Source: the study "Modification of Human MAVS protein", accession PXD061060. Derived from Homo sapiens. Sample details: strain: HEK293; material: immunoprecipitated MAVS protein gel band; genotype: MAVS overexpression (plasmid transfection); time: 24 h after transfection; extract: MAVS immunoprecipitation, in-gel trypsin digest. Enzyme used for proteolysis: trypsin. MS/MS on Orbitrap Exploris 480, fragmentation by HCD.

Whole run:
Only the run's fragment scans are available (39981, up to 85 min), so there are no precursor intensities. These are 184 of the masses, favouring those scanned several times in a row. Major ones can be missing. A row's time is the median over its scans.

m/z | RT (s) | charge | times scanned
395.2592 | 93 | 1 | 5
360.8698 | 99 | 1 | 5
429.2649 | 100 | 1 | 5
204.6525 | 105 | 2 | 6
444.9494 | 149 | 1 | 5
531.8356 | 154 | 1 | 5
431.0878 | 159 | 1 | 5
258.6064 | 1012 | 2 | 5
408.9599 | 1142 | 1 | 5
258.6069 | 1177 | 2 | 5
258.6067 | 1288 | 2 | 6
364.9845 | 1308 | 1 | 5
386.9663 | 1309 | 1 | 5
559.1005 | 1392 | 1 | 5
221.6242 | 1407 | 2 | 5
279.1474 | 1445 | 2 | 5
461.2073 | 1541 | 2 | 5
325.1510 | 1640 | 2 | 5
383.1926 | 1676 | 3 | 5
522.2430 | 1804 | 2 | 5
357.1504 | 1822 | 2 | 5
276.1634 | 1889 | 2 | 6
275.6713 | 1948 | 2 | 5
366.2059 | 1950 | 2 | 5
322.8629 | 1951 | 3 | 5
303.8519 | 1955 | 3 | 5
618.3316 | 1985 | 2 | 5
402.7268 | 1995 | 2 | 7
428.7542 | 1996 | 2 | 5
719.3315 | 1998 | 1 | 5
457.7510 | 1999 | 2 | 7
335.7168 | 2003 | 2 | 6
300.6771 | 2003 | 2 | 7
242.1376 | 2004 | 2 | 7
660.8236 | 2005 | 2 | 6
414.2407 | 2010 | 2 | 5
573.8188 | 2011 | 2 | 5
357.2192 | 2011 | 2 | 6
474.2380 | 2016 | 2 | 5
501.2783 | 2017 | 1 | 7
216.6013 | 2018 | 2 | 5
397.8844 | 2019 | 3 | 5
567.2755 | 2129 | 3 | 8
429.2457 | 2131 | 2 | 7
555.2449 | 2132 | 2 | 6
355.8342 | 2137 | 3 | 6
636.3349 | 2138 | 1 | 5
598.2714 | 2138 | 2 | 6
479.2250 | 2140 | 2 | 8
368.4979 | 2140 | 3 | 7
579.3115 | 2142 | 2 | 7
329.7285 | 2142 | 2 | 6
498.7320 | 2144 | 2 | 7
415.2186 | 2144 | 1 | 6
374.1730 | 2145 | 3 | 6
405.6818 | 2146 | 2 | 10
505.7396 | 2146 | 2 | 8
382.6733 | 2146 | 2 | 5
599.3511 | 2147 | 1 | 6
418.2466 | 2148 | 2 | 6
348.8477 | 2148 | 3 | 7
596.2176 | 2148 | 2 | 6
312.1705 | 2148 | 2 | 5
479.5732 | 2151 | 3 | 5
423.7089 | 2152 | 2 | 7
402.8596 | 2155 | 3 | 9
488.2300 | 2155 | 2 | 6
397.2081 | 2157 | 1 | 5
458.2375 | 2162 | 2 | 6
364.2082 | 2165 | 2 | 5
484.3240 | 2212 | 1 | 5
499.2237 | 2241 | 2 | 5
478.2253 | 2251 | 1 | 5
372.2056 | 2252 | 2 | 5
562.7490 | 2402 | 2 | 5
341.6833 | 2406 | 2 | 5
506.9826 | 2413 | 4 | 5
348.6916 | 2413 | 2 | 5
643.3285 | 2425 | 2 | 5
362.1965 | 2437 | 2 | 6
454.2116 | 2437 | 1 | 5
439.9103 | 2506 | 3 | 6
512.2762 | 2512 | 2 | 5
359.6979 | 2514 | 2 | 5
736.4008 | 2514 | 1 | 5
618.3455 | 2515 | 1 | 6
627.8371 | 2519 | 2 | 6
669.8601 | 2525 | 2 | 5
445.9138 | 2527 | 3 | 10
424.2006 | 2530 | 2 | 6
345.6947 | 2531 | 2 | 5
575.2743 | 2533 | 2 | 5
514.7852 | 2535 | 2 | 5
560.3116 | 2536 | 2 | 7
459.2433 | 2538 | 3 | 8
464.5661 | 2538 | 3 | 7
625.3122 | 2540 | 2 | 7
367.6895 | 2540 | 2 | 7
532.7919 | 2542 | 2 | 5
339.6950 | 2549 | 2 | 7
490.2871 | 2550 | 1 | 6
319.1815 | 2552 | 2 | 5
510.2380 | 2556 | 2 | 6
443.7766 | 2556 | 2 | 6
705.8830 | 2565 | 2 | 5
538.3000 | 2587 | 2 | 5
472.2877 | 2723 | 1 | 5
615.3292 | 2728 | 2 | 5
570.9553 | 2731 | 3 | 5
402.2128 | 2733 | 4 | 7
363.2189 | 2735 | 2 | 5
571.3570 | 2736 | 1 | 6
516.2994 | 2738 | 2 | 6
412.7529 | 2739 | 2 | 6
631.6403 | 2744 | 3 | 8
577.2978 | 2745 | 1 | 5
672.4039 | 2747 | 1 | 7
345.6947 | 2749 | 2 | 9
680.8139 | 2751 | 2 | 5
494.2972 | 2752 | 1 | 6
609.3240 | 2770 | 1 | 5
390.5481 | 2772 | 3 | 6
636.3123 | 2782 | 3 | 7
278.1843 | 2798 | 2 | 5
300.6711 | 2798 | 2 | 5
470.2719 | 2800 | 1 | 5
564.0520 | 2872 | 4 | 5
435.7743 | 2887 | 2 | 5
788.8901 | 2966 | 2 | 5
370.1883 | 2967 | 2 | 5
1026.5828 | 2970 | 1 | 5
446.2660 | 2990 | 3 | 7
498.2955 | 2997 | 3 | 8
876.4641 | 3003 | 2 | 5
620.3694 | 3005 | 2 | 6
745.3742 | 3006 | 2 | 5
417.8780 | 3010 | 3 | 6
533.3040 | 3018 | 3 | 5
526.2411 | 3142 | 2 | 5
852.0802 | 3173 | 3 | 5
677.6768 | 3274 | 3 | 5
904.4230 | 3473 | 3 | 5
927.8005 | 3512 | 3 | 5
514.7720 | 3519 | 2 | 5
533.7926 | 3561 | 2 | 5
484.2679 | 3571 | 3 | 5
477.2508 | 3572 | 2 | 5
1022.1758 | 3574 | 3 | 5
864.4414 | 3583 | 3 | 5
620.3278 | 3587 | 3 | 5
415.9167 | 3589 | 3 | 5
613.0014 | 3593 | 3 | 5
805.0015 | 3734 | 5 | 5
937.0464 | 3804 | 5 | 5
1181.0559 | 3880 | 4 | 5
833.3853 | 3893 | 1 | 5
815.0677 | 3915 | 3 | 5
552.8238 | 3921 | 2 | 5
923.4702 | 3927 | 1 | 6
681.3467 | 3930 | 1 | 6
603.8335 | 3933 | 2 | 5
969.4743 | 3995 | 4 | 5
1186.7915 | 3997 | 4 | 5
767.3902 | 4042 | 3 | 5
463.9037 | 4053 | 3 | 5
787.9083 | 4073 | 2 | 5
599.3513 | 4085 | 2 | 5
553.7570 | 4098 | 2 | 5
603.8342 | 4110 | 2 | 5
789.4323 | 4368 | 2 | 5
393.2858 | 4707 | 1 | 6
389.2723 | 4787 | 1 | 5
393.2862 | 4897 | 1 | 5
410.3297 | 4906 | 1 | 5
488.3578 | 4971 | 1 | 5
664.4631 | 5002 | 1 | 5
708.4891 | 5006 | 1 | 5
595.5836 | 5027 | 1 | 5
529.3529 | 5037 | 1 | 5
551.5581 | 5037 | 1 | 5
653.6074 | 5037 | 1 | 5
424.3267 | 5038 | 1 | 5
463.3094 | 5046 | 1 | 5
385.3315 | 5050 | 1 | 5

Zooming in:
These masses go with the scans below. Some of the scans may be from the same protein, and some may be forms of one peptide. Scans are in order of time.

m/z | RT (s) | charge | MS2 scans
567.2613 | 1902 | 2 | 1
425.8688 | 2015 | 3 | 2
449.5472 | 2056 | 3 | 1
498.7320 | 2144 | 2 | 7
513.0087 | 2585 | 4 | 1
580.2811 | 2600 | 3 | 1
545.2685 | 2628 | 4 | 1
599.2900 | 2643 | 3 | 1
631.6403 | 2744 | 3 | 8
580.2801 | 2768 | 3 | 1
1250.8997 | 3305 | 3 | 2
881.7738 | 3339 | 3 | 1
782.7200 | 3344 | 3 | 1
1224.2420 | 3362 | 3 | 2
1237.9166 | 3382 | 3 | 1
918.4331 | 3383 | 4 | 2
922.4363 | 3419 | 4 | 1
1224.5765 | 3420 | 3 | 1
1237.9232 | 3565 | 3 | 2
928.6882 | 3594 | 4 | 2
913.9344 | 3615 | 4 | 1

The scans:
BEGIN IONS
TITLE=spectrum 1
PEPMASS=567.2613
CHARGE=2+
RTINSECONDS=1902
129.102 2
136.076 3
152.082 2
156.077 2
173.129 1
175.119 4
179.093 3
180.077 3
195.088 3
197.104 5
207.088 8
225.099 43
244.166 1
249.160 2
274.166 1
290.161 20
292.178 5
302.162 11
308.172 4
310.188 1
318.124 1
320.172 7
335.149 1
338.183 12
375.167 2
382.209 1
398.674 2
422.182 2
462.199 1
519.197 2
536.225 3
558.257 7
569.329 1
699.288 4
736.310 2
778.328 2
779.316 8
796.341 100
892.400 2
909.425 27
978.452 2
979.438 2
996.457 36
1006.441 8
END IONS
ID: HSIPYNSC[+57.0215]R
How sure: very strong, 99%
Annotation: 136.076 (Imm-Y), 175.119 (y1), 197.104 (a2), 207.088 (b2-H2O), 225.099 (b2), 310.188 (a3), 318.124 (y2-NH3), 320.172 (b3-H2O), 335.149 (y2), 338.183 (b3), 375.167 (int PYN), 398.674 (y6^2), 422.182 (y3), 462.199 (int PYNS), 519.197 (y4-NH3), 536.225 (y4), 558.257 (prec-H2O^2), 699.288 (y5), 778.328 (y6-H2O), 779.316 (y6-NH3), 796.341 (y6), 892.400 (y7-NH3), 909.425 (y7), 978.452 (y8-H2O), 979.438 (y8-NH3), 996.457 (y8)

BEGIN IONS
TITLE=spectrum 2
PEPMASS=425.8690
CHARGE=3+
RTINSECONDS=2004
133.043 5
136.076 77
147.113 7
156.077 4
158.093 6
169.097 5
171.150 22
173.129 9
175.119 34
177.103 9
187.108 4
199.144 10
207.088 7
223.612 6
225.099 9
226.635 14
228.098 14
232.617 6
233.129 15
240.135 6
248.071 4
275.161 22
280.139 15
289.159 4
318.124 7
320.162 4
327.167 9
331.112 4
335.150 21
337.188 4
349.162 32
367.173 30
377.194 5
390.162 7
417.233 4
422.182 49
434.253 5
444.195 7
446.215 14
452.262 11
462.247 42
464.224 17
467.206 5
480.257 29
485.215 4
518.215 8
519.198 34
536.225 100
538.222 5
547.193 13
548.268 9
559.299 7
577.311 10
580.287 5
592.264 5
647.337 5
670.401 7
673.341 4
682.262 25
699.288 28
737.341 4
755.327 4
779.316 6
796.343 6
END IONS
Against scan 1, this peptide measures about 142.08 Da heavier. Recurring here: scan 1's y1, y2, y3, y4, y5 and y6. Shifted by that mass: scan 1's b2 to 367.173 (b4 here), b3 to 480.257 (b5 here).
ID: AAHSIPYNSC[+57.0215]R
How sure: very strong, 99%
Annotation: 133.043 (Imm-C(cam)), 136.076 (Imm-Y), 158.093 (y1-NH3), 175.119 (y1), 207.088 (int HS-H2O), 225.099 (int HS), 248.071 (int SC[+57.0215]), 280.139 (b3), 289.159 (b6^2), 318.124 (y2-NH3), 335.150 (y2), 349.162 (b4-H2O), 367.173 (b4), 390.162 (y6-NH3^2), 422.182 (y3), 446.215 (y7-H2O^2), 452.262 (a5), 462.247 (b5-H2O), 480.257 (b5), 518.215 (y4-H2O), 519.198 (y4-NH3), 536.225 (y4), 559.299 (b6-H2O), 577.311 (b6), 682.262 (y5-NH3), 699.288 (y5), 779.316 (y6-NH3), 796.343 (y6)

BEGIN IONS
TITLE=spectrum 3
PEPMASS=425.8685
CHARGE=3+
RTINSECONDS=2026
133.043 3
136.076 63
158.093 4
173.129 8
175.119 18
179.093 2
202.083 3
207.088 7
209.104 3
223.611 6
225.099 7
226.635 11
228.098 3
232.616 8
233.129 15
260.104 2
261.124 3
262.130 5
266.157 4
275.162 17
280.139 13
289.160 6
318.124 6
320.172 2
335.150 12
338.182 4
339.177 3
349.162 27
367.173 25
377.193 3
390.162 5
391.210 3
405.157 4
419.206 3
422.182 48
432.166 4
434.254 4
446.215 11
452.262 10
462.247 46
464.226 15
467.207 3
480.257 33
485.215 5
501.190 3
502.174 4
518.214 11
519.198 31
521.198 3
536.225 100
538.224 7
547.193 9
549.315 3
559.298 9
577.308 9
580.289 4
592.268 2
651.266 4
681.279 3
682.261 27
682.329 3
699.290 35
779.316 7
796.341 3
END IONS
The same precursor as scan 2 and at about the same time. Recurring here: that scan's b6, b6^2, y1, y2, y3, y4, y5 and y6.
ID: AAHSIPYNSC[+57.0215]R
How sure: very strong, 99%
Annotation: 133.043 (Imm-C(cam)), 136.076 (Imm-Y), 158.093 (y1-NH3), 175.119 (y1), 202.083 (int NS), 207.088 (int HS-H2O), 209.104 (int AH), 225.099 (int HS), 233.129 (int PY-CO), 260.104 (y4-NH3^2), 261.124 (int PY), 262.130 (b3-H2O), 280.139 (b3), 289.160 (b6^2), 318.124 (y2-NH3), 320.172 (int HSI-H2O), 335.150 (y2), 338.182 (int HSI), 339.177 (a4), 349.162 (b4-H2O), 367.173 (b4), 390.162 (y6-NH3^2), 405.157 (y3-NH3), 422.182 (y3), 446.215 (y7-H2O^2), 452.262 (a5), 462.247 (b5-H2O), 480.257 (b5), 518.214 (y4-H2O), 519.198 (y4-NH3), 536.225 (y4), 549.315 (a6), 559.298 (b6-H2O), 577.308 (b6), 681.279 (y5-H2O), 682.261 (y5-NH3), 699.290 (y5), 779.316 (y6-NH3), 796.341 (y6)

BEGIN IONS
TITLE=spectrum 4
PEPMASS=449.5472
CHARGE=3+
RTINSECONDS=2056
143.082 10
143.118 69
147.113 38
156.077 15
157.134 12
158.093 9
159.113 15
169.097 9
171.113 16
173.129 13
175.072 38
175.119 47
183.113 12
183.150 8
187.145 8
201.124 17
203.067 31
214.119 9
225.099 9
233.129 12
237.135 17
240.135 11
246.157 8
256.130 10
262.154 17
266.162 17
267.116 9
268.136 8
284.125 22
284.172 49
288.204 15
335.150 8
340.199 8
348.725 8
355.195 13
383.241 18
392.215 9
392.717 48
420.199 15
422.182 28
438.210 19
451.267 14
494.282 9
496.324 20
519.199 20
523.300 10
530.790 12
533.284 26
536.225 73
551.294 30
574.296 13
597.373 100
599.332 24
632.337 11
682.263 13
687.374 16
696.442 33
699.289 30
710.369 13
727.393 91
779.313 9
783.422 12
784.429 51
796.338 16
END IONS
Against scan 2, this peptide measures about 71.03 Da heavier. Recurring here: scan 2's y1, y2, y3, y4, y5 and y6. Moved by the same mass: scan 2's b4 to 438.210 (b5 here), b5 to 551.294 (b6 here).
ID: AAAHSIPYNSC[+57.0215]R
How sure: very strong, 99%
Annotation: 143.082 (b2), 158.093 (y1-NH3), 175.119 (y1), 214.119 (b3), 335.150 (y2), 420.199 (b5-H2O), 422.182 (y3), 438.210 (b5), 519.199 (y4-NH3), 523.300 (a6), 533.284 (b6-H2O), 536.225 (y4), 551.294 (b6), 682.263 (y5-NH3), 699.289 (y5), 779.313 (y6-NH3), 796.338 (y6)

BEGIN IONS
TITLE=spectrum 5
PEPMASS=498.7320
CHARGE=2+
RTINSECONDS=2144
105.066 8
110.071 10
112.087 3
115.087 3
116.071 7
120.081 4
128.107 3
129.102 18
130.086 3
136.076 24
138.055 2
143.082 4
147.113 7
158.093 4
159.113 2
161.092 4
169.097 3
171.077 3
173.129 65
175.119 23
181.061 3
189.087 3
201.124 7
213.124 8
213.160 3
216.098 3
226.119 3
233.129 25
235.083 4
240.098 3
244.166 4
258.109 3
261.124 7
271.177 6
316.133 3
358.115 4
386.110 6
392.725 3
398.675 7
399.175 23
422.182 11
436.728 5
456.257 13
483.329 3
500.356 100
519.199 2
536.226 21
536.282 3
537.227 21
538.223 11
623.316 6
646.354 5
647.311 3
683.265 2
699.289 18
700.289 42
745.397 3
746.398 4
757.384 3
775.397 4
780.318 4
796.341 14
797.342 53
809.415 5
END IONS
Against scan 1, this peptide measures about 137.06 Da lighter. Shared peaks include scan 1's y1, y3, y4, y5, y6 and y6^2. Shifted by that mass: that scan's b3 to 201.124 (b2 here).
ID: SIPYNSC[+57.0215]R
How sure: very strong, 99%
Annotation: 112.087 (Imm-R-NH3), 136.076 (Imm-Y), 158.093 (y1-NH3), 173.129 (a2), 175.119 (y1), 201.124 (b2), 398.675 (y6^2), 422.182 (y3), 519.199 (y4-NH3), 536.226 (y4), 699.289 (y5), 796.341 (y6)

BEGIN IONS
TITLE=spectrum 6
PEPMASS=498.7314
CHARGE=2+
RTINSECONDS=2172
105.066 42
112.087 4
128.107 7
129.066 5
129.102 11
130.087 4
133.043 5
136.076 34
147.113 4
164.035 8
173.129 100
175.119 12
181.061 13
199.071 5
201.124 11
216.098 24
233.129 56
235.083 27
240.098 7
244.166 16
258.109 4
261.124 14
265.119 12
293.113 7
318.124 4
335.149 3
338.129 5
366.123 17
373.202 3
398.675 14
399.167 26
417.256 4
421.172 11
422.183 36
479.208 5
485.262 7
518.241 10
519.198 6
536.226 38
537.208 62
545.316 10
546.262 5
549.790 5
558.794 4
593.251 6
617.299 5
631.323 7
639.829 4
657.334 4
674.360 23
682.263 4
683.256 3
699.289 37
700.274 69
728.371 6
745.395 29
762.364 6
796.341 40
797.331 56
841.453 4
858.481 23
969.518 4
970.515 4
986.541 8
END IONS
The same precursor as scan 5 and at about the same time. Shared peaks include that scan's b2, y1, y3, y4, y5, y6 and y6^2.
ID: SIPYNSC[+57.0215]R
How sure: very strong, 99%
Annotation: 112.087 (Imm-R-NH3), 133.043 (Imm-C(cam)), 136.076 (Imm-Y), 173.129 (a2), 175.119 (y1), 201.124 (b2), 318.124 (y2-NH3), 335.149 (y2), 398.675 (y6^2), 422.183 (y3), 519.198 (y4-NH3), 536.226 (y4), 682.263 (y5-NH3), 699.289 (y5), 796.341 (y6)

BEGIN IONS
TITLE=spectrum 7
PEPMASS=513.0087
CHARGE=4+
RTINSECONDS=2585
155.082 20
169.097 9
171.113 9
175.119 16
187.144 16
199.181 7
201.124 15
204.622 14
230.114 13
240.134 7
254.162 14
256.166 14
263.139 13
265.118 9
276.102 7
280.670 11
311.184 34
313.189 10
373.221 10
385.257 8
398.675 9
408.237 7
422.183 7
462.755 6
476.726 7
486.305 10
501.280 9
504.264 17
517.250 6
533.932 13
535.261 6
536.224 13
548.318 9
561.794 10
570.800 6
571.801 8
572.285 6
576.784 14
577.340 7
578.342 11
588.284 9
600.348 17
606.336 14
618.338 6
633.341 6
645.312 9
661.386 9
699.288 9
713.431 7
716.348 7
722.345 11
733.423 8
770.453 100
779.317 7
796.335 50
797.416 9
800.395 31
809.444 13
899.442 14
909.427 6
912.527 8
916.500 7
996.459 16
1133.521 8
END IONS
Relative to scan 4, this peptide measures about 702.39 Da heavier. Shared peaks include scan 4's y1, y3, y4, y5 and y6. Shifted by that mass: that scan's b3 to 916.500 (b10 here).
ID: RPGPPTPAAAHSIPYNSC[+57.0215]R
How sure: very strong, 99%
Annotation: 175.119 (y1), 204.622 (b4^2), 240.134 (int PAA), 254.162 (b2), 311.184 (b3), 398.675 (y6^2), 408.237 (b4), 422.183 (y3), 535.261 (int PAAAHS), 536.224 (y4), 561.794 (b12-H2O^2), 570.800 (b12^2), 578.342 (a6), 606.336 (b6), 618.338 (b13-H2O^2), 699.288 (y5), 722.345 (y13^2), 779.317 (y6-NH3), 796.335 (y6), 909.427 (y7), 916.500 (b10), 996.459 (y8), 1133.521 (y9)

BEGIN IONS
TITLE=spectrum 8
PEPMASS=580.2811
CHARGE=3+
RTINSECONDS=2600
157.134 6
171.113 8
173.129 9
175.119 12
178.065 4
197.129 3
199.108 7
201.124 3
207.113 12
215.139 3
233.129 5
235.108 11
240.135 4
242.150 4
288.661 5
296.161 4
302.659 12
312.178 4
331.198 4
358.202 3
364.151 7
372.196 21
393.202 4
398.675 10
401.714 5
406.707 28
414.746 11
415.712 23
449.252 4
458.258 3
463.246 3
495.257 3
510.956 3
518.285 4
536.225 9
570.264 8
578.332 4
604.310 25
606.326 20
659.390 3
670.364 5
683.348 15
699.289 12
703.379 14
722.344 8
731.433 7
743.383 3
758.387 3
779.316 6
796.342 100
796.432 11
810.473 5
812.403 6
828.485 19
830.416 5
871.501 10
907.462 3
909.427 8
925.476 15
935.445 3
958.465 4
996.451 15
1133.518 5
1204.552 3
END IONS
Relative to scan 7, this peptide measures about 310.18 Da lighter. Recurring here: that scan's y4, y5, y6, y6^2, y7, y8, y9 and y13^2. Shifted by that mass, divided by the ion's charge: that scan's b10 to 606.326 (b7 here), b12^2 to 415.712 (b9^2 here).
ID: PPTPAAAHSIPYNSC[+57.0215]R
How sure: very strong, 99%
Annotation: 171.113 (int PT-CO), 173.129 (int SI-CO), 175.119 (y1), 199.108 (int PT), 201.124 (int SI), 240.135 (int PAA), 296.161 (b3), 372.196 (b8^2), 398.675 (y6^2), 406.707 (b9-H2O^2), 415.712 (b9^2), 463.246 (b10-H2O^2), 536.225 (y4), 578.332 (a7), 606.326 (b7), 699.289 (y5), 722.344 (y13^2), 743.383 (b8), 779.316 (y6-NH3), 796.342 (y6), 812.403 (b9-H2O), 830.416 (b9), 909.427 (y7), 996.451 (y8), 1133.518 (y9), 1204.552 (y10)

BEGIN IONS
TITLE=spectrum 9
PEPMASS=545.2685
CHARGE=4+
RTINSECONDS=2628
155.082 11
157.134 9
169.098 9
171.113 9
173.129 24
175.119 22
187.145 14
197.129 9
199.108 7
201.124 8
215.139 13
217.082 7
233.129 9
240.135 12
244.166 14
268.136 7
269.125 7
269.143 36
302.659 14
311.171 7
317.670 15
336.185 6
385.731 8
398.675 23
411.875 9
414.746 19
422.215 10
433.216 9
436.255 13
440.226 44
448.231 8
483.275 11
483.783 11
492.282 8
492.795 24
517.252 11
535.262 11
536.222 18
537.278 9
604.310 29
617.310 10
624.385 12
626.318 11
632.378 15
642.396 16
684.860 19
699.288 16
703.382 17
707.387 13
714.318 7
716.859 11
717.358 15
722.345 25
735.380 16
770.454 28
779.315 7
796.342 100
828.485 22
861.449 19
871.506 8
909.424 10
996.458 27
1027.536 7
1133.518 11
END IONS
Relative to scan 7, the neutral mass is about 129.04 Da heavier. The peaks in common include that scan's y4, y5, y6, y6^2, y7, y8, y9 and y13^2. Shifted by that mass, divided by the ion's charge: scan 7's b3 to 440.226 (b4 here), b4 to 537.278 (b5 here), b4^2 to 269.143 (b5^2 here), b6 to 735.380 (b7 here).
ID: ERPGPPTPAAAHSIPYNSC[+57.0215]R
How sure: very strong, 99%
Annotation: 155.082 (int PG), 169.098 (int PA), 171.113 (int PT-CO), 173.129 (int SI-CO), 175.119 (y1), 199.108 (int PT), 201.124 (int SI), 240.135 (int PAA), 269.125 (b2-NH3), 269.143 (b5^2), 311.171 (int PAAA), 317.670 (b6^2), 398.675 (y6^2), 422.215 (b4-H2O), 440.226 (b4), 448.231 (int PAAAH), 535.262 (int PAAAHS), 536.222 (y4), 537.278 (b5), 617.310 (b6-NH3), 626.318 (b13-H2O^2), 699.288 (y5), 707.387 (a7), 722.345 (y13^2), 735.380 (b7), 779.315 (y6-NH3), 796.342 (y6), 909.424 (y7), 996.458 (y8), 1027.536 (b11-H2O), 1133.518 (y9)

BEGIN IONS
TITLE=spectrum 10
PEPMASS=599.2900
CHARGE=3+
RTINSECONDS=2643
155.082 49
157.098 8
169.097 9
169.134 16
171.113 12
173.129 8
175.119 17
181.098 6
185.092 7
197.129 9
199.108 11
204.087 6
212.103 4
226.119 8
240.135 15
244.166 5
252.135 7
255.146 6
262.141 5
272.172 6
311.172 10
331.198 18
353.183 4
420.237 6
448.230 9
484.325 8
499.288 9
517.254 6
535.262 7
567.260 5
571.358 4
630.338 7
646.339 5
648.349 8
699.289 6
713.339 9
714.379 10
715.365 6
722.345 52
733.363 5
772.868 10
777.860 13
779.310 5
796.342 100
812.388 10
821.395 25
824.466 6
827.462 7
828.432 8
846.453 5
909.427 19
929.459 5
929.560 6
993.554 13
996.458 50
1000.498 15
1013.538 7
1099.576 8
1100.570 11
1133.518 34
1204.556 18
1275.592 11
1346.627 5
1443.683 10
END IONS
Against scan 8, the neutral mass is about 57.03 Da heavier. Shared peaks include that scan's y1, y5, y6, y7, y8, y9, y10 and y13^2. Shifted by that mass: that scan's b3 to 353.183 (b4 here).
ID: GPPTPAAAHSIPYNSC[+57.0215]R
How sure: very strong, 99%
Annotation: 155.082 (b2), 169.097 (int PA), 171.113 (int PT-CO), 175.119 (y1), 181.098 (int PT-H2O), 199.108 (int PT), 240.135 (int PAA), 252.135 (b3), 311.172 (int PAAA), 353.183 (b4), 448.230 (int PAAAH), 535.262 (int PAAAHS), 567.260 (y9^2), 699.289 (y5), 713.339 (y13-H2O^2), 722.345 (y13^2), 772.868 (y14^2), 779.310 (y6-NH3), 796.342 (y6), 812.388 (y15-H2O^2), 821.395 (y15^2), 909.427 (y7), 996.458 (y8), 1133.518 (y9), 1204.556 (y10), 1275.592 (y11), 1346.627 (y12), 1443.683 (y13)

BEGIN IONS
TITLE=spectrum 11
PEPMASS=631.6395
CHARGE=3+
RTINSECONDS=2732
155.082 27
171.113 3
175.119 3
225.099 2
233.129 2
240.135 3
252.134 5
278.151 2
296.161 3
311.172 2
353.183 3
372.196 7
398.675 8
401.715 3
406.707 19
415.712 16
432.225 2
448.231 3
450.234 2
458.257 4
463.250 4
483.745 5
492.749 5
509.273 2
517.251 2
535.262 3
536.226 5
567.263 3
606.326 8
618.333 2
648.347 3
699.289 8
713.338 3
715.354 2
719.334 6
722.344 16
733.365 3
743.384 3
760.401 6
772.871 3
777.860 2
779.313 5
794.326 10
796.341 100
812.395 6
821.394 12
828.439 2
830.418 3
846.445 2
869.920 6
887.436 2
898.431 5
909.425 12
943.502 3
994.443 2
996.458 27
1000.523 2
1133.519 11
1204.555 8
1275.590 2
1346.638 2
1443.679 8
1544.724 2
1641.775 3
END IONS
Relative to scan 10, this peptide measures about 97.05 Da heavier. The peaks in common include that scan's y9^2, y10, y11, y12, y13, y13^2, y14^2 and y15^2. Moved by the same mass: that scan's b2 to 252.134 (b3 here), b4 to 450.234 (b5 here).
ID: PGPPTPAAAHSIPYNSC[+57.0215]R
How sure: very strong, 99%
Annotation: 155.082 (b2), 175.119 (y1), 225.099 (int HS), 240.135 (int PAA), 252.134 (b3), 278.151 (int PPT-H2O), 296.161 (int PPT), 311.172 (int PAAA), 353.183 (int GPPT), 398.675 (y6^2), 432.225 (b5-H2O), 448.231 (int PAAAH), 450.234 (b5), 483.745 (b11-H2O^2), 492.749 (b11^2), 509.273 (int PTPAAA), 535.262 (int PAAAHS), 536.226 (y4), 567.263 (y9^2), 699.289 (y5), 713.338 (y13-H2O^2), 722.344 (y13^2), 760.401 (b9), 772.871 (y14^2), 779.313 (y6-NH3), 796.341 (y6), 812.395 (y15-H2O^2), 821.394 (y15^2), 869.920 (y16^2), 898.431 (y17^2), 909.425 (y7), 996.458 (y8), 1133.519 (y9), 1204.555 (y10), 1275.590 (y11), 1346.638 (y12), 1443.679 (y13), 1544.724 (y14), 1641.775 (y15)

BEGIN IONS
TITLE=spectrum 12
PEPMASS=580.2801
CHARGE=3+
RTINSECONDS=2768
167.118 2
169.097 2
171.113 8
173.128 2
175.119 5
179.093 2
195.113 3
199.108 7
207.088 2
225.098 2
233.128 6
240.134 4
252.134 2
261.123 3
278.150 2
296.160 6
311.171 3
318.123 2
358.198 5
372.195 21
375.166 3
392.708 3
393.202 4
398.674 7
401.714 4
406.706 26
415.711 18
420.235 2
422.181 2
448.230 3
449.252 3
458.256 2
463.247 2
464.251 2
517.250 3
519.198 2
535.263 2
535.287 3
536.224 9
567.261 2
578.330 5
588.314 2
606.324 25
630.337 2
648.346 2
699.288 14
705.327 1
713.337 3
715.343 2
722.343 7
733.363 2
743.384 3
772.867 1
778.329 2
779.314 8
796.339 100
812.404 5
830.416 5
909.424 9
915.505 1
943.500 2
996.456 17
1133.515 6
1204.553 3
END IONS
The same precursor as scan 8, but 3 min later. Shared peaks include scan 8's y5, y6, y6^2, y7, y8, y9, y10 and y13^2.
ID: PPTPAAAHSIPYNSC[+57.0215]R
How sure: very strong, 99%
Annotation: 167.118 (a2), 169.097 (int PA), 171.113 (int PT-CO), 175.119 (y1), 195.113 (b2), 199.108 (int PT), 207.088 (int HS-H2O), 225.098 (int HS), 233.128 (int PY-CO), 240.134 (int PAA), 261.123 (int PY), 278.150 (b3-H2O), 296.160 (b3), 311.171 (int PAAA), 318.123 (y2-NH3), 372.195 (b8^2), 375.166 (int PYN), 398.674 (y6^2), 406.706 (b9-H2O^2), 415.711 (b9^2), 422.181 (y3), 448.230 (int PAAAH), 463.247 (b10-H2O^2), 464.251 (b5), 519.198 (y4-NH3), 535.263 (int PAAAHS), 535.287 (b6), 536.224 (y4), 567.261 (y9^2), 578.330 (a7), 588.314 (b7-H2O), 606.324 (b7), 699.288 (y5), 713.337 (y13-H2O^2), 722.343 (y13^2), 743.384 (b8), 772.867 (y14^2), 778.329 (y6-H2O), 779.314 (y6-NH3), 796.339 (y6), 812.404 (b9-H2O), 830.416 (b9), 909.424 (y7), 915.505 (a10), 943.500 (b10), 996.456 (y8), 1133.515 (y9), 1204.553 (y10)

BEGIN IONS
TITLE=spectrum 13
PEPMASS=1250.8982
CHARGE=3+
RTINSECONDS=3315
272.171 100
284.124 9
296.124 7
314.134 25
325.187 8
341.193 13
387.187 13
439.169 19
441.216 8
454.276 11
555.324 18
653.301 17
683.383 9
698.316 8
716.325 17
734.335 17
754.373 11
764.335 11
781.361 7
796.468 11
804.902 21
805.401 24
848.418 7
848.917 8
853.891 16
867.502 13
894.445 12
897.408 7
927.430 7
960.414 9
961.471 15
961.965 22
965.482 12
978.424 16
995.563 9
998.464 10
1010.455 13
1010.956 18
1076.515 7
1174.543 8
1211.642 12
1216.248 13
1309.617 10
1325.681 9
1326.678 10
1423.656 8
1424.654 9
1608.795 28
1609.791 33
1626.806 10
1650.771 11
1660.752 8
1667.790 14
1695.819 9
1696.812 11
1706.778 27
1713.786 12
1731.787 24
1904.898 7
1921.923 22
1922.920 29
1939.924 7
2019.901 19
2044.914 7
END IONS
ID: EKEPSYPM[+15.9949]PVQETQAPESPGENSEQALQTLS[+79.9663]PR
How sure: strong, 95%
Annotation: 272.171 (y2), 284.124 (int PGE), 296.124 (int EPS-H2O), 314.134 (int EPS), 325.187 (int PVQ), 341.193 (y3-H3PO4), 387.187 (b3), 439.169 (y3), 441.216 (int PM[+15.9949]PV), 454.276 (y4-H3PO4), 555.324 (y5-H3PO4), 653.301 (y5), 683.383 (y6-H3PO4), 698.316 (int PM[+15.9949]PVQE), 716.325 (b12^2), 734.335 (b6), 764.335 (y6-NH3), 781.361 (y6), 796.468 (y7-H3PO4), 804.902 (y15-H3PO4^2), 805.401 (y15-H3PO4^2 iso1), 848.418 (y16-H3PO4^2), 848.917 (y16-H3PO4^2 iso1), 853.891 (y15^2), 867.502 (y8-H3PO4), 894.445 (y7), 897.408 (y16^2), 960.414 (b8-H2O), 961.471 (y18-H3PO4^2), 961.965 (y18-H3PO4^2 iso1), 965.482 (y8), 978.424 (b8), 995.563 (y9-H3PO4), 1010.455 (y18^2), 1010.956 (y18^2 iso1), 1076.515 (y9-NH3), 1174.543 (b10), 1211.642 (y11-H3PO4), 1309.617 (y11), 1325.681 (y12-H3PO4), 1326.678 (y12-H3PO4 iso1), 1423.656 (y12), 1424.654 (y12 iso1), 1608.795 (y15-H3PO4), 1609.791 (y15-H3PO4 iso1), 1660.752 (b14), 1667.790 (b15-CH4SO), 1695.819 (y16-H3PO4), 1696.812 (y16-H3PO4 iso1), 1706.778 (y15), 1713.786 (b15-H2O), 1731.787 (b15), 1921.923 (y18-H3PO4), 1922.920 (y18-H3PO4 iso1), 2019.901 (y18), 2044.914 (b18)

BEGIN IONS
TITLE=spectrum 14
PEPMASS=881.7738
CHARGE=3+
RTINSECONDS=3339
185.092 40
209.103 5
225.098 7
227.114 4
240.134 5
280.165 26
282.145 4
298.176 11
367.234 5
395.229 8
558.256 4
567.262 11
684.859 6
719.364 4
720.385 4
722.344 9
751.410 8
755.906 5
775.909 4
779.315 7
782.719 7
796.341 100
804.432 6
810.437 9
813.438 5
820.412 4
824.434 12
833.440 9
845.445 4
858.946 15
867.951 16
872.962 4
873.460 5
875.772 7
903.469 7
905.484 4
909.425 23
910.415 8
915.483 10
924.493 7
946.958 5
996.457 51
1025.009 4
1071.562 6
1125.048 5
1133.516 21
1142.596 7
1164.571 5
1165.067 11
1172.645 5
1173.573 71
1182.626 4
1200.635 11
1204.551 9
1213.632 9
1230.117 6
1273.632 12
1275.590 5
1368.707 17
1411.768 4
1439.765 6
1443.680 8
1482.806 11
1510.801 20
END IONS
Relative to scan 9, the neutral mass is about 465.25 Da heavier. The peaks in common include scan 9's y6, y7, y8, y9 and y13^2. Shifted by that mass: that scan's b4 to 905.484 (b9 here), b7 to 1200.635 (b12 here).
ID: PSLPAERPGPPTPAAAHSIPYNSC[+57.0215]R
How sure: very strong, 99%
Annotation: 185.092 (b2), 209.103 (int AH), 225.098 (int HS), 240.134 (int PAA), 280.165 (b3-H2O), 298.176 (b3), 367.234 (a4), 395.229 (b4), 558.256 (y9-H2O^2), 567.262 (y9^2), 720.385 (b15^2), 722.344 (y13^2), 751.410 (b7), 755.906 (b16^2), 779.315 (y6-NH3), 782.719 (y22^3), 796.341 (y6), 820.412 (y23^3), 824.434 (b17^2), 858.946 (b18-H2O^2), 867.951 (b18^2), 875.772 (prec-H2O^3), 905.484 (b9), 909.425 (y7), 915.483 (b19-H2O^2), 924.493 (b19^2), 946.958 (y18^2), 996.457 (y8), 1025.009 (y19^2), 1125.048 (y21^2), 1133.516 (y9), 1164.571 (y22-H2O^2), 1165.067 (y22-NH3^2), 1172.645 (a12), 1173.573 (y22^2), 1182.626 (b12-H2O), 1200.635 (b12), 1204.551 (y10), 1230.117 (y23^2), 1273.632 (y24^2), 1275.590 (y11), 1411.768 (a15), 1439.765 (b15), 1443.680 (y13), 1482.806 (a16), 1510.801 (b16)

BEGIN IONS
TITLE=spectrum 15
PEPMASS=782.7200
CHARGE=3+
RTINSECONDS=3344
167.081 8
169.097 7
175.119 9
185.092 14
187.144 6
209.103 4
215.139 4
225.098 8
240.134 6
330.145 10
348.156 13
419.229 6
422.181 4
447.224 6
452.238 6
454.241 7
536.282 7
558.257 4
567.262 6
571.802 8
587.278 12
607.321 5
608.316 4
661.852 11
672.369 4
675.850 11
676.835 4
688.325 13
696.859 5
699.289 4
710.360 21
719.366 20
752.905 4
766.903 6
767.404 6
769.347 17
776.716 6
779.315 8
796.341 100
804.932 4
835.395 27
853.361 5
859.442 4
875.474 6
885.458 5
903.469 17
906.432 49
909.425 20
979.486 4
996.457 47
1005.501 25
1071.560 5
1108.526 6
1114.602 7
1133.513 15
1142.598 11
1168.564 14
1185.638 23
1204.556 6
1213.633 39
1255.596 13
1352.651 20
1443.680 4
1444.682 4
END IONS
Relative to scan 9, this peptide measures about 168.09 Da heavier. The peaks in common include that scan's y1, y5, y6, y7, y8 and y9. Shifted by that mass: scan 9's b4 to 608.316 (b6 here), b7 to 903.469 (b9 here).
ID: PAERPGPPTPAAAHSIPYNSC[+57.0215]R
How sure: very strong, 99%
Annotation: 169.097 (b2), 175.119 (y1), 209.103 (int AH), 225.098 (int HS), 240.134 (int PAA), 422.181 (y3), 452.238 (b9^2), 454.241 (b4), 536.282 (b11^2), 558.257 (y9-H2O^2), 567.262 (y9^2), 571.802 (b12^2), 607.321 (b13^2), 608.316 (b6), 675.850 (b14^2), 699.289 (y5), 710.360 (b15-H2O^2), 719.366 (b15^2), 766.903 (b16-H2O^2), 767.404 (b16-H2O^2 iso1), 776.716 (prec-H2O^3), 779.315 (y6-NH3), 796.341 (y6), 875.474 (a9), 885.458 (b9-H2O), 903.469 (b9), 909.425 (y7), 996.457 (y8), 1071.560 (b11), 1114.602 (a12), 1133.513 (y9), 1142.598 (b12), 1185.638 (a13), 1204.556 (y10), 1213.633 (b13), 1443.680 (y13), 1444.682 (y13 iso1)

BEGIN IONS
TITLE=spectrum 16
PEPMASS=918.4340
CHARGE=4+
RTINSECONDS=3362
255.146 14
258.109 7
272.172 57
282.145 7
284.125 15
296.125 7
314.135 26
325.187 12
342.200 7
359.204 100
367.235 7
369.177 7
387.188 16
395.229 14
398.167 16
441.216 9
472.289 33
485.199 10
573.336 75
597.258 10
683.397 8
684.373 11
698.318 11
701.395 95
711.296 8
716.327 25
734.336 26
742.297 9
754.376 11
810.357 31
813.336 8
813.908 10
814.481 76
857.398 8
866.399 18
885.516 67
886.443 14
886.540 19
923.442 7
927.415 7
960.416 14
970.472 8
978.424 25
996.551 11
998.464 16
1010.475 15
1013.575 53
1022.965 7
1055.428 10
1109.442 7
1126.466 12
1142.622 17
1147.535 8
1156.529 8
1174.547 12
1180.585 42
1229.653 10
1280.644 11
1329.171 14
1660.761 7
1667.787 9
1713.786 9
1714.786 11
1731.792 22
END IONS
Against scan 13, this peptide measures about 79.97 Da lighter. Recurring here: scan 13's b3, b6, b8, b10, b12^2, b14, b15 and y2. Moved by the same mass: scan 13's y3 to 359.204, y5 to 573.336, y6 to 701.395, y7 to 814.481, y8 to 885.516.
ID: EKEPSYPM[+15.9949]PVQETQAPESPGENSEQALQTLSPR
How sure: very strong, 99%
Annotation: 255.146 (y2-NH3), 258.109 (int QE), 272.172 (y2), 284.125 (int PGE), 296.125 (int EPS-H2O), 314.135 (int EPS), 325.187 (int PVQ), 342.200 (y6-H2O^2), 359.204 (y3), 369.177 (b3-H2O), 387.188 (b3), 398.167 (int PGEN), 441.216 (int PM[+15.9949]PV), 472.289 (y4), 485.199 (int PGENS), 573.336 (y5), 684.373 (y6-NH3), 698.318 (int PM[+15.9949]PVQE), 701.395 (y6), 716.327 (b12^2), 734.336 (b6), 813.908 (y15^2), 814.481 (y7), 857.398 (b15-H2O^2), 866.399 (b15^2), 885.516 (y8), 960.416 (b8-H2O), 970.472 (y18^2), 978.424 (b8), 996.551 (y9-NH3), 1013.575 (y9), 1022.965 (b18^2), 1142.622 (y10), 1156.529 (b10-H2O), 1174.547 (b10), 1229.653 (y11), 1660.761 (b14), 1667.787 (b15-CH4SO), 1713.786 (b15-H2O), 1714.786 (b15-H2O iso1), 1731.792 (b15)

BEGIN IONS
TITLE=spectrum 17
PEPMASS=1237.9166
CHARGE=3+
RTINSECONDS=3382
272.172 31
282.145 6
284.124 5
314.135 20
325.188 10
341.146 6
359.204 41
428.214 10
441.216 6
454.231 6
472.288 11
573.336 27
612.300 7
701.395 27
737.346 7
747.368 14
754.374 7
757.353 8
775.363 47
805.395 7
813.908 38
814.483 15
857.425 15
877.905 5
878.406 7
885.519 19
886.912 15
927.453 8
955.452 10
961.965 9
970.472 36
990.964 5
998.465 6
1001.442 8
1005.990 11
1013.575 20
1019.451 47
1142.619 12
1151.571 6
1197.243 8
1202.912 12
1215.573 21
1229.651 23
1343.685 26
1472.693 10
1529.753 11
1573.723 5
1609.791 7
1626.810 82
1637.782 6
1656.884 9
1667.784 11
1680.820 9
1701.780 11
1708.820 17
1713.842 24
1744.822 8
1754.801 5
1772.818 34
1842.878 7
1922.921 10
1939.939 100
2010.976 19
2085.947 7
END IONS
ID: EK[+57.0215]EPSYPMPVQETQAPESPGENSEQALQTLSPR
How sure: very weak, 25%
Other candidates: E[+57.0215]KEPSYPMPVQETQAPESPGENSEQALQTLSPR - very weak, 20%; EKE[+57.0215]PSYPMPVQETQAPESPGENSEQALQTLSPR - very weak, 15%; EKEPSYPM[+57.0215]PVQETQAPESPGENSEQALQTLSPR - very weak, 10%
The fragments leave the site open.
Annotation, assuming the first: 272.172 (y2), 284.124 (int PGE), 314.135 (int EPS), 325.188 (int PVQ), 359.204 (y3), 454.231 (int PVQE), 472.288 (y4), 573.336 (y5), 701.395 (y6), 805.395 (y15-NH3^2), 813.908 (y15^2), 814.483 (y7), 857.425 (y16^2), 877.905 (b15-H2O^2), 878.406 (b15-NH3^2), 885.519 (y8), 886.912 (b15^2), 961.965 (y18-NH3^2), 970.472 (y18^2), 990.964 (b17-H2O^2), 1001.442 (b8-H2O), 1005.990 (y19^2), 1013.575 (y9), 1019.451 (b8), 1142.619 (y10), 1215.573 (b10), 1229.651 (y11), 1343.685 (y12), 1529.753 (y14), 1573.723 (b13), 1609.791 (y15-NH3), 1626.810 (y15), 1701.780 (b14), 1713.842 (y16), 1744.822 (a15), 1754.801 (b15-H2O), 1772.818 (b15), 1842.878 (y17), 1922.921 (y18-NH3), 1939.939 (y18), 2010.976 (y19), 2085.947 (b18)

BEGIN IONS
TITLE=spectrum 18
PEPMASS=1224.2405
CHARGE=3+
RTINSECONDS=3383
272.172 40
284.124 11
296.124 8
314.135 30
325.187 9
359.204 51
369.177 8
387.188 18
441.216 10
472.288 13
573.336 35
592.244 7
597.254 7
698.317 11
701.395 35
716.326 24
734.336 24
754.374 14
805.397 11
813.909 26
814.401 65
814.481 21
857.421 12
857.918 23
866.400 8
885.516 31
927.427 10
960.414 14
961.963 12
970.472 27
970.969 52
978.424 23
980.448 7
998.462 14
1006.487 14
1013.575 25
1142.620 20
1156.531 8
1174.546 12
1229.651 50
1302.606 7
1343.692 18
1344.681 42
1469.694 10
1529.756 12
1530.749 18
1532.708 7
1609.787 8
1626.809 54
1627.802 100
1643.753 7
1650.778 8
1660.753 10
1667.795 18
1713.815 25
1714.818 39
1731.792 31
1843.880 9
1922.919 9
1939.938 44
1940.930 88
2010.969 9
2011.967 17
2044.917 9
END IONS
Same neutral mass as scan 16, in a different charge state and at about the same time. The peaks in common include scan 16's y6, y7, y8, y9, y10, y11, y15^2 and y18^2.
ID: EKEPSYPM[+15.9949]PVQETQAPESPGENSEQALQTLSPR
How sure: very strong, 99%
Annotation: 272.172 (y2), 284.124 (int PGE), 296.124 (int EPS-H2O), 314.135 (int EPS), 325.187 (int PVQ), 359.204 (y3), 369.177 (b3-H2O), 387.188 (b3), 441.216 (int PM[+15.9949]PV), 472.288 (y4), 573.336 (y5), 592.244 (int PSYPM[+15.9949]), 597.254 (int PESPGE), 698.317 (int PM[+15.9949]PVQE), 701.395 (y6), 716.326 (b12^2), 734.336 (b6), 805.397 (y15-NH3^2), 813.909 (y15^2), 814.481 (y7), 857.421 (y16^2), 857.918 (y16^2 iso1), 866.400 (b15^2), 885.516 (y8), 960.414 (b8-H2O), 961.963 (y18-NH3^2), 970.472 (y18^2), 970.969 (y18^2 iso1), 978.424 (b8), 1013.575 (y9), 1142.620 (y10), 1156.531 (b10-H2O), 1174.546 (b10), 1229.651 (y11), 1302.606 (b11), 1343.692 (y12), 1529.756 (y14), 1530.749 (y14 iso1), 1532.708 (b13), 1609.787 (y15-NH3), 1626.809 (y15), 1627.802 (y15 iso1), 1660.753 (b14), 1667.795 (b15-CH4SO), 1731.792 (b15), 1922.919 (y18-NH3), 1939.938 (y18), 1940.930 (y18 iso1), 2010.969 (y19), 2011.967 (y19 iso1), 2044.917 (b18)

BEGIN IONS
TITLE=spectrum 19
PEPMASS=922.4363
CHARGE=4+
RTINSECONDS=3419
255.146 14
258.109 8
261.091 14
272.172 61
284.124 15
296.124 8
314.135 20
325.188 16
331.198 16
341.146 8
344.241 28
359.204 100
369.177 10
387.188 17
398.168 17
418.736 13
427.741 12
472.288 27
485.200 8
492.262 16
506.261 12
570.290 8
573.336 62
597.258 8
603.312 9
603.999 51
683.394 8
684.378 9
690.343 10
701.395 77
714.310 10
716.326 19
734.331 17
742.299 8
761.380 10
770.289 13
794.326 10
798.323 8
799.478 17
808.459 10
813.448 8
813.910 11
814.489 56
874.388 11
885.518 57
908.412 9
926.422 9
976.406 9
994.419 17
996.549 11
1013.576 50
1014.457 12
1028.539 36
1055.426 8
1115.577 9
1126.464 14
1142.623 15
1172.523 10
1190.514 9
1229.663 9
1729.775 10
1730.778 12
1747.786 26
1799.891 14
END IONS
Compared with scan 16, the neutral mass is about 16.01 Da heavier. The peaks in common include that scan's y3, y4, y5, y6, y8, y9, y10 and y15^2. Shifted by that mass: that scan's b8 to 994.419, b15 to 1747.786.
ID: EKEPSYP[+15.9949]M[+15.9949]PVQETQAPESPGENSEQALQTLSPR
How sure: strong, 90%
Annotation: 255.146 (y2-NH3), 258.109 (int QE), 261.091 (int P[+15.9949]M[+15.9949]), 272.172 (y2), 284.124 (int PGE), 296.124 (int EPS-H2O), 314.135 (int EPS), 325.188 (int PVQ), 359.204 (y3), 369.177 (b3-H2O), 387.188 (b3), 398.168 (int PGEN), 472.288 (y4), 485.200 (int PGENS), 573.336 (y5), 701.395 (y6), 714.310 (int P[+15.9949]M[+15.9949]PVQE), 716.326 (b6-H2O), 734.331 (b6), 813.910 (y15^2), 885.518 (y8), 976.406 (b8-H2O), 994.419 (b8), 996.549 (y9-NH3), 1013.576 (y9), 1142.623 (y10), 1172.523 (b21^2), 1729.775 (b15-H2O), 1730.778 (b15-H2O iso1), 1747.786 (b15)

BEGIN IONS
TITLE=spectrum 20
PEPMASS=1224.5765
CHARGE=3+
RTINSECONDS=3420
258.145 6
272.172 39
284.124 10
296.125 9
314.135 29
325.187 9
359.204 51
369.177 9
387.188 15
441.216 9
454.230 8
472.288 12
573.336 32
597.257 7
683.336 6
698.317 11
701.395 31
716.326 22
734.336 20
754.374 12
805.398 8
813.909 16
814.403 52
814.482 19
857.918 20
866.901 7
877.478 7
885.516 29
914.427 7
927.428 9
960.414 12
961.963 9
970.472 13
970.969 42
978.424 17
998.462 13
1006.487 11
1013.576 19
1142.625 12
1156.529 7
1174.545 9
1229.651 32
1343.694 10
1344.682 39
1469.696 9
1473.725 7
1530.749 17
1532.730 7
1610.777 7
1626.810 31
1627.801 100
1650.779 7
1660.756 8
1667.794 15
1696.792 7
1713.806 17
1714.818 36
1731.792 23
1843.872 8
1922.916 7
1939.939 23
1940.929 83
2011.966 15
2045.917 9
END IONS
Against scan 16, the neutral mass is about 1.00 Da heavier. The peaks in common include that scan's y4, y5, y6, y7, y8, y9, y10 and y11. Shifted by that mass, divided by the ion's charge: that scan's y15^2 to 814.403, y18^2 to 970.969.
ID: EKEPSYPM[+15.9949]PVQETQAPESPGEN[+0.9840]SEQALQTLSPR
How sure: strong, 95%
Annotation: 258.145 (b2), 272.172 (y2), 284.124 (int PGE), 296.125 (int EPS-H2O), 314.135 (int EPS), 325.187 (int PVQ), 359.204 (y3), 369.177 (b3-H2O), 387.188 (b3), 441.216 (int PM[+15.9949]PV), 454.230 (int PVQE), 472.288 (y4), 573.336 (y5), 597.257 (int PESPGE), 683.336 (int PVQETQ), 698.317 (int PM[+15.9949]PVQE), 701.395 (y6), 716.326 (b12^2), 734.336 (b6), 805.398 (y15-H2O^2), 814.403 (y15^2), 814.482 (y7), 857.918 (y16^2), 885.516 (y8), 914.427 (b8-CH4SO), 960.414 (b8-H2O), 961.963 (y18-H2O^2), 970.969 (y18^2), 978.424 (b8), 1006.487 (y19^2), 1013.576 (y9), 1142.625 (y10), 1156.529 (b10-H2O), 1174.545 (b10), 1229.651 (y11), 1344.682 (y12), 1469.696 (y27^2), 1473.725 (y13), 1530.749 (y14), 1610.777 (y15-NH3), 1627.801 (y15), 1660.756 (b14), 1667.794 (b15-CH4SO), 1714.818 (y16), 1731.792 (b15), 1843.872 (y17), 1922.916 (y18-H2O), 1940.929 (y18), 2011.966 (y19)

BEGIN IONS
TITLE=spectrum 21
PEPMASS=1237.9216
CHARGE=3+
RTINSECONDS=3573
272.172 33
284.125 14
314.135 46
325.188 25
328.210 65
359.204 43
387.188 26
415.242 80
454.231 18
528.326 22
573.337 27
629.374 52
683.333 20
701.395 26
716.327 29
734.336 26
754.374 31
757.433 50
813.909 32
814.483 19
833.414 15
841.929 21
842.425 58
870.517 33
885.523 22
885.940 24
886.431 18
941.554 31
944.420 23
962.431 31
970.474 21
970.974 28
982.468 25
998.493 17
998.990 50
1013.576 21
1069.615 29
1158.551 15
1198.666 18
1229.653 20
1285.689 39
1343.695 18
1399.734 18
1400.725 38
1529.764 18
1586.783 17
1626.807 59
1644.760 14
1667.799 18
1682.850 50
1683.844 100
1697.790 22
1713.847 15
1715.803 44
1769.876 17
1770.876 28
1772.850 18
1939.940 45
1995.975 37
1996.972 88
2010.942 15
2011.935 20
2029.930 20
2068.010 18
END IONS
Relative to scan 19, the neutral mass is about 25.03 Da heavier. Recurring here: scan 19's b3, b6, y2, y3, y5, y6, y8 and y9.
ID: EKEPSYPMPVQETQAPESPGE[+57.0215]NSEQALQTLSPR
How sure: moderate, 65%
Annotation: 272.172 (y2), 314.135 (int EPS), 325.188 (int PVQ), 359.204 (y3), 387.188 (b3), 454.231 (int PVQE), 573.337 (y5), 701.395 (y6), 716.327 (b6-H2O), 734.336 (b6), 814.483 (y7), 833.414 (y15-H2O^2), 842.425 (y15^2), 885.523 (y8), 885.940 (y16^2), 944.420 (b8-H2O), 962.431 (b8), 998.990 (y18^2), 1013.576 (y9), 1158.551 (b10), 1229.653 (y11), 1343.695 (y12), 1529.764 (y13), 1586.783 (y14), 1644.760 (b14), 1683.844 (y15), 1697.790 (b15-H2O), 1715.803 (b15), 1770.876 (y16), 1996.972 (y18), 2010.942 (b18-H2O), 2011.935 (b18-H2O iso1), 2068.010 (y19)

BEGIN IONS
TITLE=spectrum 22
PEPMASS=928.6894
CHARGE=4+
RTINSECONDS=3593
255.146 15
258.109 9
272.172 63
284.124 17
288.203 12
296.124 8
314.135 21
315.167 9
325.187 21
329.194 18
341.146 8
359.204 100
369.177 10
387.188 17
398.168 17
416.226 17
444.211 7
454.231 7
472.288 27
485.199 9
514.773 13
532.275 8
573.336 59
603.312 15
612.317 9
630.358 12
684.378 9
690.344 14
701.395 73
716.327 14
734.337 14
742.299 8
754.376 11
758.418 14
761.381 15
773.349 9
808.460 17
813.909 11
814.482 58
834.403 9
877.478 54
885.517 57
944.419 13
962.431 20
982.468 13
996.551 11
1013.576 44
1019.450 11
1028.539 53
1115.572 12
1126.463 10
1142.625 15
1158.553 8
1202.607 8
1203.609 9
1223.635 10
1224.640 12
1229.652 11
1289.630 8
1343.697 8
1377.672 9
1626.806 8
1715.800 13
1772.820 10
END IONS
ID: EKEPSYPMPVQETQAPE[+57.0215]SPGENSEQALQTLSPR
How sure: weak, 40%
Other candidates: EKEPSYPMPVQE[+57.0215]TQAPESPGENSEQALQTLSPR - very weak, 30%
The fragments leave the site open.
Annotation, assuming the first: 255.146 (y2-NH3), 258.109 (int QE), 272.172 (y2), 284.124 (int PE[+57.0215]), 296.124 (int EPS-H2O), 314.135 (int EPS), 325.187 (int PVQ), 359.204 (y3), 369.177 (b3-H2O), 387.188 (b3), 398.168 (int PGEN), 454.231 (int PVQE), 472.288 (y4), 485.199 (int PGENS), 573.336 (y5), 701.395 (y6), 716.327 (b6-H2O), 734.337 (b6), 813.909 (y15^2), 814.482 (y7), 885.517 (y8), 944.419 (b8-H2O), 962.431 (b8), 996.551 (y9-NH3), 1013.576 (y9), 1142.625 (y10), 1158.553 (b10), 1229.652 (y11), 1343.697 (y12), 1626.806 (y15), 1715.800 (b15)

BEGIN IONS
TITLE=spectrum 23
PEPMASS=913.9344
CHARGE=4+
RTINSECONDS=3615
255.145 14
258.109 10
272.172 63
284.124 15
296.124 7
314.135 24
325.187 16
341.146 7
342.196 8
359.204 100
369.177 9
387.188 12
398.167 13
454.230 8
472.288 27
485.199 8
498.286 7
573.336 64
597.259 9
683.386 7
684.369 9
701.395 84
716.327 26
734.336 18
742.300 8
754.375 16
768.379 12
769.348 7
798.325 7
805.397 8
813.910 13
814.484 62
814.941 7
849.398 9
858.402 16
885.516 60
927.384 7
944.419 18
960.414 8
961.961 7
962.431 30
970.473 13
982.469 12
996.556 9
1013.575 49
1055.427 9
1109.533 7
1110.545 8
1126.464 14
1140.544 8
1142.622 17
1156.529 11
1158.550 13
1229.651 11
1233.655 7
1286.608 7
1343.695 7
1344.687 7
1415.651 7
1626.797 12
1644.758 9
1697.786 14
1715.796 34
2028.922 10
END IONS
ID: EKEPSYPM[+15.9949]PVQE[-18.0106]TQAPESPGENSEQALQTLSPR
How sure: very weak, 25%
Other candidates: EKEPS[-18.0106]YPM[+15.9949]PVQETQAPESPGENSEQALQTLSPR - very weak, 15%; EKEPSYPM[+15.9949]PVQET[-18.0106]QAPESPGENSEQALQTLSPR - very weak, 15%
The fragments leave the site open.
Annotation, assuming the first: 255.145 (y2-NH3), 258.109 (int EQ), 272.172 (y2), 284.124 (int PGE), 296.124 (int EPS-H2O), 314.135 (int EPS), 325.187 (int PVQ), 341.146 (int QE[-18.0106]T), 342.196 (y6-H2O^2), 359.204 (y3), 369.177 (b3-H2O), 387.188 (b3), 398.167 (int PGEN), 472.288 (y4), 485.199 (int PGENS), 498.286 (y9-H2O^2), 573.336 (y5), 683.386 (y6-H2O), 684.369 (y6-NH3), 701.395 (y6), 716.327 (b6-H2O), 734.336 (b6), 805.397 (y15-NH3^2), 813.910 (y15^2), 814.484 (y7), 885.516 (y8), 960.414 (b8-H2O), 961.961 (y18-NH3^2), 970.473 (y18^2), 996.556 (y9-NH3), 1013.575 (y9), 1110.545 (b10-CH4SO), 1142.622 (y10), 1156.529 (b10-H2O), 1229.651 (y11), 1343.695 (y12), 1344.687 (y12 iso1), 1626.797 (y15)

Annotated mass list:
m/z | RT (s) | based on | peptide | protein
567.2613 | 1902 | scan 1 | HSIPYNSC[+57.0215]R | MAVS
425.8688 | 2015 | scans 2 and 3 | AAHSIPYNSC[+57.0215]R | MAVS
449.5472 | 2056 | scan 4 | AAAHSIPYNSC[+57.0215]R | MAVS
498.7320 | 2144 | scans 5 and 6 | SIPYNSC[+57.0215]R | MAVS
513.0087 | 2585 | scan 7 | RPGPPTPAAAHSIPYNSC[+57.0215]R | MAVS
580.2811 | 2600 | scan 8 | PPTPAAAHSIPYNSC[+57.0215]R | MAVS
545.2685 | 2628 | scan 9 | ERPGPPTPAAAHSIPYNSC[+57.0215]R | MAVS
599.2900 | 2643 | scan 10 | GPPTPAAAHSIPYNSC[+57.0215]R | MAVS
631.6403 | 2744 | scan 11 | PGPPTPAAAHSIPYNSC[+57.0215]R | MAVS
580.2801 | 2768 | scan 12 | PPTPAAAHSIPYNSC[+57.0215]R | MAVS
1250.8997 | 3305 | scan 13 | EKEPSYPM[+15.9949]PVQETQAPESPGENSEQALQTLS[+79.9663]PR | MAVS
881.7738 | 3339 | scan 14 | PSLPAERPGPPTPAAAHSIPYNSC[+57.0215]R | MAVS
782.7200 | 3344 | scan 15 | PAERPGPPTPAAAHSIPYNSC[+57.0215]R | MAVS
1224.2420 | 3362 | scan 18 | EKEPSYPM[+15.9949]PVQETQAPESPGENSEQALQTLSPR | MAVS
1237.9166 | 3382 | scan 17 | EK[+57.0215]EPSYPMPVQETQAPESPGENSEQALQTLSPR (only a guess) | MAVS, if the peptide is right
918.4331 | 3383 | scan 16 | EKEPSYPM[+15.9949]PVQETQAPESPGENSEQALQTLSPR | MAVS
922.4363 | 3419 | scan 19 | EKEPSYP[+15.9949]M[+15.9949]PVQETQAPESPGENSEQALQTLSPR | MAVS
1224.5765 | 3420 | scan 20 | EKEPSYPM[+15.9949]PVQETQAPESPGEN[+0.9840]SEQALQTLSPR | MAVS
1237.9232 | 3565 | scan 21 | EKEPSYPMPVQETQAPESPGE[+57.0215]NSEQALQTLSPR (uncertain) | MAVS, if the peptide is right
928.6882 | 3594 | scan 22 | EKEPSYPMPVQETQAPE[+57.0215]SPGENSEQALQTLSPR (only a guess) | MAVS, if the peptide is right
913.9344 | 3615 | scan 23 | EKEPSYPM[+15.9949]PVQE[-18.0106]TQAPESPGENSEQALQTLSPR (only a guess) | MAVS, if the peptide is right

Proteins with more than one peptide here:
- Scans 1, 2, 3, 4, 5, 6, 7, 8, 9, 10, 11, 12, 13, 14, 15, 16, 18, 19 and 20: 12 peptides of Mitochondrial antiviral-signaling protein (MAVS, Q7Z434). These scans cover residues 110-167 of its 540 residues. Scans 17, 21, 22 and 23 may belong here too.